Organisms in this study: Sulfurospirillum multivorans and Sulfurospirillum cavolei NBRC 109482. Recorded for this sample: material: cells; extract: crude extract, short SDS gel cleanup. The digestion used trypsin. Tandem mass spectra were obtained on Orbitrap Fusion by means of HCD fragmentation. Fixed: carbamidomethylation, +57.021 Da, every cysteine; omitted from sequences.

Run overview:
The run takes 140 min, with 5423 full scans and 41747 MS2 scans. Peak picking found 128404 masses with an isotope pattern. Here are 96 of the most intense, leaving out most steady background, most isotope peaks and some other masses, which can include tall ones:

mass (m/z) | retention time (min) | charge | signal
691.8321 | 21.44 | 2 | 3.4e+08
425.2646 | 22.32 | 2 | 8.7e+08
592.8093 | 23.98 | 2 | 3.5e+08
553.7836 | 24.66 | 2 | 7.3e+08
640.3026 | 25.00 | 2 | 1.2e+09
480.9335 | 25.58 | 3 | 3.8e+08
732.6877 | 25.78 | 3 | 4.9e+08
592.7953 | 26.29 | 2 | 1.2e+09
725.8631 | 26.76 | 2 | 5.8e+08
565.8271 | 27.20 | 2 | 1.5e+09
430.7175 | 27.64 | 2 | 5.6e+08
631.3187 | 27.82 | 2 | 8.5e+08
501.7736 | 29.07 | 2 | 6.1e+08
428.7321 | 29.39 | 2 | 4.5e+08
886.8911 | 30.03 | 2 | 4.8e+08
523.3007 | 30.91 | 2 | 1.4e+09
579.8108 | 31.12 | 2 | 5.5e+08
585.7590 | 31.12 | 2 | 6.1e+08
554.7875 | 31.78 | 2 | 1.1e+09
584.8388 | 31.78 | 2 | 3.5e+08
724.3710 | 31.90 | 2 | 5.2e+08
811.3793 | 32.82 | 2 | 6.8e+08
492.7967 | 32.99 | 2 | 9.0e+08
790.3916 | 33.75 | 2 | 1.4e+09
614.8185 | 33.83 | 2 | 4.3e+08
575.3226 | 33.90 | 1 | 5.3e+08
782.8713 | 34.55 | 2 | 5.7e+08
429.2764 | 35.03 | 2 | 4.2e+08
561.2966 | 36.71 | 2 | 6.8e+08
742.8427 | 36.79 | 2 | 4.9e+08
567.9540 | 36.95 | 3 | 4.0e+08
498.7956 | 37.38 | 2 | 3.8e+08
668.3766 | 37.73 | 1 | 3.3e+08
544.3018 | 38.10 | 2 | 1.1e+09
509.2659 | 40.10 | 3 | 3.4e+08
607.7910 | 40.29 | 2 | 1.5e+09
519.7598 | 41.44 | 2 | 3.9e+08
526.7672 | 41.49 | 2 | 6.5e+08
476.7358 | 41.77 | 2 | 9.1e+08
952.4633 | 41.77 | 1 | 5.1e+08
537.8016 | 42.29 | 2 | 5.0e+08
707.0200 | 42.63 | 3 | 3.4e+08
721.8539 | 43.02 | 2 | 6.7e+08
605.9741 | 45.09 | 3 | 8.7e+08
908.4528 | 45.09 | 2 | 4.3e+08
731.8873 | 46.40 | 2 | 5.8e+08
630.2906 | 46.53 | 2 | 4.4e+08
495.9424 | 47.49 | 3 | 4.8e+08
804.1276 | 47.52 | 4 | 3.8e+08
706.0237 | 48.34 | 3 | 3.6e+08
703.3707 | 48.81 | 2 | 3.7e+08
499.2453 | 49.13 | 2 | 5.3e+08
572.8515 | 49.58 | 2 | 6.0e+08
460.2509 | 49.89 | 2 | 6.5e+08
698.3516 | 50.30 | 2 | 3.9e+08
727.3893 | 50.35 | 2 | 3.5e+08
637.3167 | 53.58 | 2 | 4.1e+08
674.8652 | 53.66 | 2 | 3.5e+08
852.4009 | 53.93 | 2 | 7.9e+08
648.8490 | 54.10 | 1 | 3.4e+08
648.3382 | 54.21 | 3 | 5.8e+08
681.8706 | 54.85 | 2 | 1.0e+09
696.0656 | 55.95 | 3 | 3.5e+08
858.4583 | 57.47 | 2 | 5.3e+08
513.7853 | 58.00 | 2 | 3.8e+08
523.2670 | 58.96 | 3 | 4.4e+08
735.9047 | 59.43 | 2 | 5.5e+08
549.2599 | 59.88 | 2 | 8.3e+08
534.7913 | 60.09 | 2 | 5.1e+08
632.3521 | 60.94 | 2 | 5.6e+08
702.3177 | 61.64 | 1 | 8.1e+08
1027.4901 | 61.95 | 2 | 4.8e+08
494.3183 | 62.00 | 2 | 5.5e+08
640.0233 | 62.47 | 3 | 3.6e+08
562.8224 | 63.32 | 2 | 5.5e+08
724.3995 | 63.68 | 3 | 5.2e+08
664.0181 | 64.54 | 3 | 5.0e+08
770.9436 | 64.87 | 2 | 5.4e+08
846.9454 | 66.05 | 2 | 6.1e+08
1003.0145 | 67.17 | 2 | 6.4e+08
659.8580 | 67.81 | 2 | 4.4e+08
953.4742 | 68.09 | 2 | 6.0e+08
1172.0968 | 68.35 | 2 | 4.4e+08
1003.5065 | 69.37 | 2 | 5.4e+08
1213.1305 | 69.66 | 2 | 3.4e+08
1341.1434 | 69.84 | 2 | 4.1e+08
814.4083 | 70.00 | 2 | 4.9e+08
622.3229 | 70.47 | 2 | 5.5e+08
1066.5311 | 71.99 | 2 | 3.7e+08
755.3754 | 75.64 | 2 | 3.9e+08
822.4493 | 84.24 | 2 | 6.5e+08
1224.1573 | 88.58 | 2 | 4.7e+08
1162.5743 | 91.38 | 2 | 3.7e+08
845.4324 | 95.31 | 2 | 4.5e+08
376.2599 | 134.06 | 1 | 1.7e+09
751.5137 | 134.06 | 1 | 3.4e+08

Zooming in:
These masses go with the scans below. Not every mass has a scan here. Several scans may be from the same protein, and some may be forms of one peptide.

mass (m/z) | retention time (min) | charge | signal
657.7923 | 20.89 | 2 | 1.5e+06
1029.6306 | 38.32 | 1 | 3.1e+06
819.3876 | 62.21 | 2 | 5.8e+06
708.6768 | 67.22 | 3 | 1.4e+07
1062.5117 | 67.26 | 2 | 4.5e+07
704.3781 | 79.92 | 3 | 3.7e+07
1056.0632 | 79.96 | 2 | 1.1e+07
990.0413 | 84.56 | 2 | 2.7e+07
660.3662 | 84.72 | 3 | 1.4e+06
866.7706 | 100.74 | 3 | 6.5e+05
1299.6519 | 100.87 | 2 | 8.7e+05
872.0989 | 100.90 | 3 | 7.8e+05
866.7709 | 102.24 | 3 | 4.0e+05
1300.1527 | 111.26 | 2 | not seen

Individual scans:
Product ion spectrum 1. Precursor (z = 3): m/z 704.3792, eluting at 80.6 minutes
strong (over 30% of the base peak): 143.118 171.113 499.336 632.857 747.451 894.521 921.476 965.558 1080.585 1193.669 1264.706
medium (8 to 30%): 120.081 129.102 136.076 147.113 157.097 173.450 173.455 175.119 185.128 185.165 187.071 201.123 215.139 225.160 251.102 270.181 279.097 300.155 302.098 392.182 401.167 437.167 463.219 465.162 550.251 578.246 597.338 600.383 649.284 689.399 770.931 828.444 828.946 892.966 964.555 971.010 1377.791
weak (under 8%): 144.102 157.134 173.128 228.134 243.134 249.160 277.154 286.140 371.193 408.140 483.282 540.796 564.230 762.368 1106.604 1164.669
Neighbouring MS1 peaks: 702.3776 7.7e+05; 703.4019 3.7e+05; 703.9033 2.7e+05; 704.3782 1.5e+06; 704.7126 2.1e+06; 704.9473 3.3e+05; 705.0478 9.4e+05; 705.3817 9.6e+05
What each peak is: 175.119 y1 | 499.336 y4 | 600.383 y5 | 747.451 y6 | 894.521 y7 | 965.558 y8 | 483.282 y8²⁺ | 1080.585 y9 | 540.796 y9²⁺ | 1193.669 y10 | 597.338 y10²⁺ | 1264.706 y11 | 632.857 y11²⁺ | 1377.791 y12 | 689.399 y12²⁺ | 770.931 y13²⁺ | 828.444 y14²⁺ | 892.966 y15²⁺ | 921.476 y16²⁺ | 971.010 y17²⁺ | 171.113 b2 | 270.181 b3 | 143.118 a2 | 129.102 internal VG-CO | 157.097 internal VG | 157.134 internal IA-CO | 185.128 internal IA | 187.071 internal GE | 249.160 internal YI-CO | 251.102 internal DY-CO | 277.154 internal YI | 279.097 internal DY | 286.140 internal VGE | 300.155 internal ALD | 302.098 internal GED | 371.193 internal ALDA | 392.182 internal DYI | 401.167 internal VGED | 408.140 internal EDY | 463.219 internal DYIA | 465.162 internal GEDY | 120.081 F immonium | 136.076 Y immonium | 828.946 y14²⁺ isotope
Proposed peptide: GLVGEDYIALDAFFTPVKR, 0.99

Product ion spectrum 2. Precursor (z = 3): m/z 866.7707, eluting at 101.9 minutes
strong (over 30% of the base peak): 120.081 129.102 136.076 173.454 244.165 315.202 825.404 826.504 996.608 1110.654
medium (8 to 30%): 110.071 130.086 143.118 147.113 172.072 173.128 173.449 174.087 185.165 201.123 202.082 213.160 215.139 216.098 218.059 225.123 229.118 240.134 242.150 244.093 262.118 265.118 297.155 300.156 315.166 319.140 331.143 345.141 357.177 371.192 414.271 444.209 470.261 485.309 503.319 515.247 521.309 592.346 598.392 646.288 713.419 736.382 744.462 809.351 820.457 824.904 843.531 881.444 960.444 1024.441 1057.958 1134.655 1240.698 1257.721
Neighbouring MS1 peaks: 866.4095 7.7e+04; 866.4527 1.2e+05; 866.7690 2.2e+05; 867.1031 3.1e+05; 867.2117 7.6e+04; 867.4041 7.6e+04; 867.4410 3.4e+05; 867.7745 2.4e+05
What each peak is: 147.113 y1 | 244.165 y2 | 315.202 y3 | 414.271 y4 | 485.309 y5 | 598.392 y6 | 713.419 y7 | 826.504 y8 | 996.608 y10 | 1110.654 y11 | 1257.721 y12 | 202.082 b2 | 315.166 b3 | 444.209 b4 | 515.247 b5 | 646.288 b6 | 809.351 b7 | 1024.441 b9 | 129.102 y1-H2O | 130.086 y1-NH3 | 1240.698 y12-NH3 | 297.155 b3-H2O | 174.087 a2 | 172.072 internal NG | 173.128 internal SL-CO | 201.123 internal SL | 216.098 internal SQ | 229.118 internal LD | 242.150 internal AVA | 262.118 internal FN | 300.156 internal DIA | 319.140 internal FNG | 120.081 F immonium | 136.076 Y immonium
Proposed peptide: NSLEAMYSQMSVFNGILDIAVAPK, 0.99

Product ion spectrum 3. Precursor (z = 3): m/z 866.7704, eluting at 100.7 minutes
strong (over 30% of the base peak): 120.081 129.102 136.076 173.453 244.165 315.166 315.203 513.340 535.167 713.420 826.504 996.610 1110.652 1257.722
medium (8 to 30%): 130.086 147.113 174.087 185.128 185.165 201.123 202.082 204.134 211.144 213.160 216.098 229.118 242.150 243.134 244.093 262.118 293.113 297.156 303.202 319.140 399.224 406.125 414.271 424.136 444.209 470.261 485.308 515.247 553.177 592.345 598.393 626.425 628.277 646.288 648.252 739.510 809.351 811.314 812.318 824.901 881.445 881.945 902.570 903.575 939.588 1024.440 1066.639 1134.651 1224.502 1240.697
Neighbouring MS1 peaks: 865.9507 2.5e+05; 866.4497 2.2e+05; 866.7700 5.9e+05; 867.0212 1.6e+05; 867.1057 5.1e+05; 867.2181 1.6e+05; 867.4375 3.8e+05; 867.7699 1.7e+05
Same precursor as scan 2. Recurring here: scan 2's y4, y5, y6, y7, y8, y10, y11 and y12.
What each peak is: 147.113 y1 | 244.165 y2 | 315.203 y3 | 414.271 y4 | 485.308 y5 | 598.393 y6 | 713.420 y7 | 826.504 y8 | 939.588 y9 | 996.610 y10 | 1110.652 y11 | 1257.722 y12 | 202.082 b2 | 315.166 b3 | 444.209 b4 | 515.247 b5 | 646.288 b6 | 809.351 b7 | 1024.440 b9 | 129.102 y1-H2O | 130.086 y1-NH3 | 1240.697 y12-NH3 | 297.156 b3-H2O | 628.277 b6-H2O | 1224.502 b11-H2O | 174.087 a2 | 185.128 internal IA | 201.123 internal SL | 216.098 internal SQ | 229.118 internal LD | 242.150 internal AVA | 243.134 internal LE | 262.118 internal FN | 319.140 internal FNG | 399.224 internal GILD | 120.081 F immonium | 136.076 Y immonium
Proposed peptide: NSLEAMYSQMSVFNGILDIAVAPK, 0.99

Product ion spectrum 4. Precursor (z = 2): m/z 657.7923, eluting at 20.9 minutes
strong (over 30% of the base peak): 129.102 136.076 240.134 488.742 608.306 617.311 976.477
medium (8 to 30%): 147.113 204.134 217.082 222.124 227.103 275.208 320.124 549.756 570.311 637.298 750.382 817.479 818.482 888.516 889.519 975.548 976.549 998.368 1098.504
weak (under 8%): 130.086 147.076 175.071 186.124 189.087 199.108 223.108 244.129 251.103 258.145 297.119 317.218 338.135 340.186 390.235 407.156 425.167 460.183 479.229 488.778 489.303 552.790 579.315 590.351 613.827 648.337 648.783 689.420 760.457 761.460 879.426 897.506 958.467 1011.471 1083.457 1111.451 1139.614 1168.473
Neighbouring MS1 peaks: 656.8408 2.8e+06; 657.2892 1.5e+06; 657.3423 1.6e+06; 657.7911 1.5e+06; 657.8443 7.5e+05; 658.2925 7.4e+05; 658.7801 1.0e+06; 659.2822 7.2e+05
What each peak is: 147.113 y1 | 204.134 y2 | 317.218 y3 | 1011.471 y9 | 1098.504 y10 | 549.756 y10²⁺ | 217.082 b2 | 998.368 b9 | 1111.451 b10 | 1168.473 b11 | 129.102 y1-H2O | 130.086 y1-NH3 | 186.124 y2-H2O | 189.087 a2 | 1083.457 a10 | 648.783 prec-H2O²⁺
Proposed peptide: SESSNENVELGK, carrying a sodium ion in place of a proton (+21.982 Da) at an undetermined site, 0.40 / something else, 0.60

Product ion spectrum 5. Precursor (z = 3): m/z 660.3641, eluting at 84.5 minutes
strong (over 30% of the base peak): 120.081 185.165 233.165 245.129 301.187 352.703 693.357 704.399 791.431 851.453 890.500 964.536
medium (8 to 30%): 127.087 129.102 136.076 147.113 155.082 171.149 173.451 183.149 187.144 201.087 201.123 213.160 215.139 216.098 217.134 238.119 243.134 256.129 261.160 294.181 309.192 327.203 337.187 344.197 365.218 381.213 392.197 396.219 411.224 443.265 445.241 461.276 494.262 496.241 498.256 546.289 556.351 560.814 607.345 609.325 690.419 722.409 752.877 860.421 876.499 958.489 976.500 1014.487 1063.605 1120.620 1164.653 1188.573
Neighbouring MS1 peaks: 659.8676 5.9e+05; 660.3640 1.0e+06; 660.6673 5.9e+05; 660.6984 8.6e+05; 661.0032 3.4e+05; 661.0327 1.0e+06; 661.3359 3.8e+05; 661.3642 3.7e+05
What each peak is: 147.113 y1 | 294.181 y2 | 365.218 y3 | 494.262 y4 | 607.345 y5 | 704.399 y6 | 352.703 y6²⁺ | 791.431 y7 | 396.219 y7²⁺ | 890.500 y8 | 213.160 b2 | 461.276 b4 | 976.500 b9 | 129.102 y1-H2O | 443.265 b4-H2O | 556.351 b5-H2O | 958.489 b9-H2O | 185.165 a2 | 411.224 internal PIEA | 120.081 F immonium
Proposed peptide: IVFTIETDGLVSPIEAFK, 0.99

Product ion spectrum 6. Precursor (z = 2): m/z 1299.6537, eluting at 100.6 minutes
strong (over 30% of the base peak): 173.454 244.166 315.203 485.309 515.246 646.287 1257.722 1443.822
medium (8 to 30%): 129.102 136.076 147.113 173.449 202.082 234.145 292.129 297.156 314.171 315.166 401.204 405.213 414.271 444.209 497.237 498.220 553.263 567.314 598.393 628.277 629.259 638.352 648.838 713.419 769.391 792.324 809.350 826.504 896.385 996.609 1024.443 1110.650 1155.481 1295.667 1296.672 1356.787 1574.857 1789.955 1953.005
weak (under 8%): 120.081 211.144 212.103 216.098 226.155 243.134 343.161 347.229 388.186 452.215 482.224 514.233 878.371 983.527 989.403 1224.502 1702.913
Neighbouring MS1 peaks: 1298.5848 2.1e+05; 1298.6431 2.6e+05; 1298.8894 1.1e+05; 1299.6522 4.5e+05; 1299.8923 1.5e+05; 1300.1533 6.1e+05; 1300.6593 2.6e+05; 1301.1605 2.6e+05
The same neutral mass as scan 2, in a different charge state. The peaks in common include that scan's y4, y5, y6, y7, y8, y10, y11 and y12.
What each peak is: 147.113 y1 | 244.166 y2 | 315.203 y3 | 414.271 y4 | 485.309 y5 | 598.393 y6 | 713.419 y7 | 826.504 y8 | 996.609 y10 | 1110.650 y11 | 1257.722 y12 | 1356.787 y13 | 1443.822 y14 | 1574.857 y15 | 1702.913 y16 | 1789.955 y17 | 1953.005 y18 | 202.082 b2 | 315.166 b3 | 444.209 b4 | 515.246 b5 | 646.287 b6 | 809.350 b7 | 896.385 b8 | 1024.443 b9 | 1155.481 b10 | 129.102 y1-H2O | 226.155 y2-H2O | 297.156 b3-H2O | 497.237 b5-H2O | 498.220 b5-NH3 | 628.277 b6-H2O | 629.259 b6-NH3 | 792.324 b7-NH3 | 878.371 b8-H2O | 1224.502 b11-H2O | 216.098 internal SQ | 243.134 internal LE | 314.171 internal LEA | 401.204 internal SLEA | 120.081 F immonium | 136.076 Y immonium
Proposed peptide: NSLEAMYSQMSVFNGILDIAVAPK, 0.99

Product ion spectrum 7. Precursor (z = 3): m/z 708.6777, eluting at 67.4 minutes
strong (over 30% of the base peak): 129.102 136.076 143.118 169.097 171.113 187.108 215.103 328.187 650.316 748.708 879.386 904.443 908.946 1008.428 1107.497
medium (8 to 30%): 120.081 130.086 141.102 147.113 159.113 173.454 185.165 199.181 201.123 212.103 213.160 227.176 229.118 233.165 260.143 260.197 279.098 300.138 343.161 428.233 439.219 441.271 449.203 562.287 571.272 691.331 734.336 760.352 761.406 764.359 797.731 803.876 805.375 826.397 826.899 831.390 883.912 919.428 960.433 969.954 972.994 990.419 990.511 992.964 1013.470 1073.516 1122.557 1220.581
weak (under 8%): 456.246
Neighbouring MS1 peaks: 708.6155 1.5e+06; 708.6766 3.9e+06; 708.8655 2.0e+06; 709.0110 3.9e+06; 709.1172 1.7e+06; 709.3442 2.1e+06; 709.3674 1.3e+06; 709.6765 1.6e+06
What each peak is: 147.113 y1 | 439.219 y3 | 650.316 y5 | 764.359 y6 | 879.386 y7 | 1008.428 y8 | 1107.497 y9 | 1220.581 y10 | 171.113 b2 | 449.203 b4 | 562.287 b5 | 691.331 b6 | 805.375 b7 | 904.443 b8 | 129.102 y1-H2O | 130.086 y1-NH3 | 990.419 y8-H2O | 143.118 a2 | 343.161 internal ENV | 456.246 internal IENV | 136.076 Y immonium
Proposed peptide: AVYDIENVLVEDNPNYEK, 0.99
Likely interfering peptide: DVILFPAMKPLGESDDLTQKDEELK (4+), giving 215.103 b2 | 260.197 y2 | 328.187 b3 | 441.271 b4 | 761.406 y6 | 990.511 y8

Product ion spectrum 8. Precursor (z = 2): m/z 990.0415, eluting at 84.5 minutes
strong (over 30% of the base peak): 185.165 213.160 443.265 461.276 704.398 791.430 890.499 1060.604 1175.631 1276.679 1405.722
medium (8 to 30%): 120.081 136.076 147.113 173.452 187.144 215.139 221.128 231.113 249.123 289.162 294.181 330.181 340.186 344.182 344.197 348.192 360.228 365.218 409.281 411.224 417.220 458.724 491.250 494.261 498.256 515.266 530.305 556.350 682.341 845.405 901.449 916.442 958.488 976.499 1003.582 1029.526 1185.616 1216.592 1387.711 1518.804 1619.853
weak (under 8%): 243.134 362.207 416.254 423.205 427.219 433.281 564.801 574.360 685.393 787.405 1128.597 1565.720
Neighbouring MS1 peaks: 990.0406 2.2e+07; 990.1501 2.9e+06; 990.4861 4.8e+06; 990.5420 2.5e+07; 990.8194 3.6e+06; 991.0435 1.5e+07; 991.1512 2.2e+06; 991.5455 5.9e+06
The same neutral mass as scan 5, at another charge and at about the same time. The peaks in common include scan 5's b9, y1, y2, y3, y4, y6, y7 and y8.
What each peak is: 147.113 y1 | 294.181 y2 | 365.218 y3 | 494.261 y4 | 704.398 y6 | 791.430 y7 | 890.499 y8 | 1003.582 y9 | 1060.604 y10 | 1175.631 y11 | 1276.679 y12 | 1405.722 y13 | 1518.804 y14 | 1619.853 y15 | 213.160 b2 | 360.228 b3 | 461.276 b4 | 574.360 b5 | 976.499 b9 | 348.192 y3-NH3 | 1387.711 y13-H2O | 443.265 b4-H2O | 556.350 b5-H2O | 685.393 b6-H2O | 958.488 b9-H2O | 185.165 a2 | 433.281 a4 | 187.144 internal TI-CO | 215.139 internal TI | 221.128 internal FT-CO | 231.113 internal FT-H2O | 243.134 internal IE | 249.123 internal FT | 340.186 internal PIE | 344.182 internal TIE | 344.197 internal FTI-H2O | 362.207 internal FTI | 411.224 internal PIEA | 427.219 internal SPIE | 491.250 internal FTIE | 120.081 F immonium
Proposed peptide: IVFTIETDGLVSPIEAFK, 0.99

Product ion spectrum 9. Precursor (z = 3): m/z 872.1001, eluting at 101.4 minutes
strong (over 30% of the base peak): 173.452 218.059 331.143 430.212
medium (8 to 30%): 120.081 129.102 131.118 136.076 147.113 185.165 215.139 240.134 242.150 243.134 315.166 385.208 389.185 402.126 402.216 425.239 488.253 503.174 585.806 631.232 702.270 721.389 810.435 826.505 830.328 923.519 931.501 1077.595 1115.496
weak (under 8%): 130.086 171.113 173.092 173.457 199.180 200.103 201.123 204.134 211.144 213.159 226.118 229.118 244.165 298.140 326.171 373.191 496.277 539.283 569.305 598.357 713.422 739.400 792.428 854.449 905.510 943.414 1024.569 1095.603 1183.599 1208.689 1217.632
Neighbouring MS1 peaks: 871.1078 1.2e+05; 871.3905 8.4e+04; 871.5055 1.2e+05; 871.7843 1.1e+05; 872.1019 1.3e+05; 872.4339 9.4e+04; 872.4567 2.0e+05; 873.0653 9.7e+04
What each peak is: 147.113 y1 | 244.165 y2 | 713.422 y7 | 826.505 y8 | 315.166 b3 | 129.102 y1-H2O | 130.086 y1-NH3 | 298.140 b3-NH3 | 120.081 F immonium | 136.076 Y immonium
Proposed peptide: NSLEAM[Oxidation]YSQMSVFNGILDIAVAPK, 0.35 / NSLEAMYSQM[Oxidation]SVFNGILDIAVAPK, 0.25 / something else, 0.40
The site of the modification is ambiguous.

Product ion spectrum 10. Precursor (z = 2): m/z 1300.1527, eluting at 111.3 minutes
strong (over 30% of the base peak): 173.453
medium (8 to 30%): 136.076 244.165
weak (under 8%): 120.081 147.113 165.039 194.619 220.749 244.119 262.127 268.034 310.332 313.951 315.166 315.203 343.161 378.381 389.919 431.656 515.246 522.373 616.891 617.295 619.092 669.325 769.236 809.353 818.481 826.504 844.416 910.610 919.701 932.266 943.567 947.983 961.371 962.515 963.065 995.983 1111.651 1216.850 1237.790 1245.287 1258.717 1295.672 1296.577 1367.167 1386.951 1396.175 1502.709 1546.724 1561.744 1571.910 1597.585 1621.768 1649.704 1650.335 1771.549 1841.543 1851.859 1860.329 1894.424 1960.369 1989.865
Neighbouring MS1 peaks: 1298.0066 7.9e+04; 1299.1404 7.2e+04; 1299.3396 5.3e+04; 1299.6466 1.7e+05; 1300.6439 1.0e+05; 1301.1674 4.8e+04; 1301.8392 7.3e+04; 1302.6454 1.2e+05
What each peak is: 147.113 y1 | 244.165 y2 | 315.203 y3 | 826.504 y8 | 315.166 b3 | 515.246 b5 | 809.353 b7 | 120.081 F immonium | 136.076 Y immonium
Proposed peptide: NSLEAMYSQMSVFN[Deamidated]GILDIAVAPK, 0.45 / NSLEAMYSQMSVFNGILDIAVAPK at M+1, 0.35 / something else, 0.20
The 1 Da shift has two readings: isotope or deamidation.

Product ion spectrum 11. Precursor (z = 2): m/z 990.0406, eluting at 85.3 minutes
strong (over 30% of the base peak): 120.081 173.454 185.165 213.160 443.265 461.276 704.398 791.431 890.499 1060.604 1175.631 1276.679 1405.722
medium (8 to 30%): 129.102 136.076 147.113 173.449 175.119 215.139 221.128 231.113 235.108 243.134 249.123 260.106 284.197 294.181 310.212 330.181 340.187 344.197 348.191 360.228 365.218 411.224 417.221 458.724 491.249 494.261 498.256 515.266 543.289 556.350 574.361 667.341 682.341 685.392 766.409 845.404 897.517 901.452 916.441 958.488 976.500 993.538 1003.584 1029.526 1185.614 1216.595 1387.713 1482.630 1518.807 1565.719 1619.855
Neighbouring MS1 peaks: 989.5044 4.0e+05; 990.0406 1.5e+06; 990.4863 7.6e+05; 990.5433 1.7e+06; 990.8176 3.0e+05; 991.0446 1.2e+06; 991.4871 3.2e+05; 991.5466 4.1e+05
Same precursor as scan 8. Recurring here: that scan's y8, y9, y10, y11, y12, y13, y14 and y15.
What each peak is: 147.113 y1 | 294.181 y2 | 365.218 y3 | 494.261 y4 | 704.398 y6 | 791.431 y7 | 890.499 y8 | 1003.584 y9 | 1060.604 y10 | 1175.631 y11 | 1276.679 y12 | 1405.722 y13 | 1518.807 y14 | 1619.855 y15 | 213.160 b2 | 360.228 b3 | 461.276 b4 | 574.361 b5 | 976.500 b9 | 129.102 y1-H2O | 348.191 y3-NH3 | 1387.713 y13-H2O | 443.265 b4-H2O | 556.350 b5-H2O | 685.392 b6-H2O | 958.488 b9-H2O | 185.165 a2 | 215.139 internal TI | 221.128 internal FT-CO | 231.113 internal FT-H2O | 243.134 internal IE | 249.123 internal FT | 340.187 internal PIE | 411.224 internal PIEA | 491.249 internal FTIE | 120.081 F immonium
Proposed peptide: IVFTIETDGLVSPIEAFK, 0.99

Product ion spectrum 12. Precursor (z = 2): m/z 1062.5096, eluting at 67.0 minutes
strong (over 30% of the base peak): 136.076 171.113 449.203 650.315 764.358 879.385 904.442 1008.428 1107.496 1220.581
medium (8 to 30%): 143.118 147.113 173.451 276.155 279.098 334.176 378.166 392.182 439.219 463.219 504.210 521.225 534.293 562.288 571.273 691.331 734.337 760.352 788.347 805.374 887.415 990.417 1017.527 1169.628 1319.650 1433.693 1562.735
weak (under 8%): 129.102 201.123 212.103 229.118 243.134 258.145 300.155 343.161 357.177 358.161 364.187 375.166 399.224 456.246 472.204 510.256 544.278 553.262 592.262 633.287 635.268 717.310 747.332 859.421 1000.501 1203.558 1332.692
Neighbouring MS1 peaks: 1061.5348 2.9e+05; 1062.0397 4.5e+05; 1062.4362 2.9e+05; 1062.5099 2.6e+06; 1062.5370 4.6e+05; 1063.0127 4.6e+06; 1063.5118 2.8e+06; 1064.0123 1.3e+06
The same neutral mass as scan 7, at another charge and at about the same time. Recurring here: that scan's y1, y3, y5, y6, y7, y8, y9 and y10.
What each peak is: 147.113 y1 | 276.155 y2 | 439.219 y3 | 553.262 y4 | 650.315 y5 | 764.358 y6 | 879.385 y7 | 1008.428 y8 | 1107.496 y9 | 1220.581 y10 | 1319.650 y11 | 1433.693 y12 | 1562.735 y13 | 171.113 b2 | 334.176 b3 | 449.203 b4 | 562.288 b5 | 691.331 b6 | 805.374 b7 | 904.442 b8 | 1017.527 b9 | 129.102 y1-H2O | 258.145 y2-H2O | 633.287 y5-NH3 | 747.332 y6-NH3 | 990.417 y8-H2O | 1203.558 y10-NH3 | 544.278 b5-H2O | 788.347 b7-NH3 | 887.415 b8-NH3 | 1000.501 b9-NH3 | 143.118 a2 | 534.293 a5 | 201.123 internal DI-CO | 212.103 internal NP | 229.118 internal DI | 243.134 internal IE | 279.098 internal YD | 343.161 internal ENV | 357.177 internal IEN | 358.161 internal DIE | 375.166 internal PNY | 378.166 internal VYD | 392.182 internal YDI | 456.246 internal IENV | 472.204 internal DIEN | 504.210 internal PNYE | 521.225 internal YDIE | 136.076 Y immonium
Proposed peptide: AVYDIENVLVEDNPNYEK, 0.99

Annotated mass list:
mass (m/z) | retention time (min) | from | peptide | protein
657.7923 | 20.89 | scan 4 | SESSNENVELGK plus a sodium ion in place of a proton (+21.982 Da), site not determined (only a guess) | rpoA, if the peptide is right
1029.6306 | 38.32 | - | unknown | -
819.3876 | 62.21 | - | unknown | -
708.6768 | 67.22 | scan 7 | AVYDIENVLVEDNPNYEK | rpoA
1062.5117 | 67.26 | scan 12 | AVYDIENVLVEDNPNYEK | rpoA
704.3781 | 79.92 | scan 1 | GLVGEDYIALDAFFTPVKR | rpoA
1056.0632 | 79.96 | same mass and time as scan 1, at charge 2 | GLVGEDYIALDAFFTPVKR | rpoA
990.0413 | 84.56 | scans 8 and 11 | IVFTIETDGLVSPIEAFK | rpoA
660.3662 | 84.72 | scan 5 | IVFTIETDGLVSPIEAFK | rpoA
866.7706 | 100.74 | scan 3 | NSLEAMYSQMSVFNGILDIAVAPK | rpoA
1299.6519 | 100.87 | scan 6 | NSLEAMYSQMSVFNGILDIAVAPK | rpoA
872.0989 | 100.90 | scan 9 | NSLEAM[Oxidation]YSQMSVFNGILDIAVAPK (only a guess) | rpoA, if the peptide is right
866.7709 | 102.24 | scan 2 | NSLEAMYSQMSVFNGILDIAVAPK | rpoA
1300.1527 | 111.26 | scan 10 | NSLEAMYSQMSVFN[Deamidated]GILDIAVAPK (only a guess) | rpoA, if the peptide is right

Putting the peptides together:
- Scans 1, 2, 3, 5, 6, 7, 8, 11 and 12: 4 peptides of DNA-directed RNA polymerase subunit alpha (rpoA, A0AA86AP40). These scans cover residues 159-237 of its 337 residues. Scans 4, 9 and 10 may belong here too.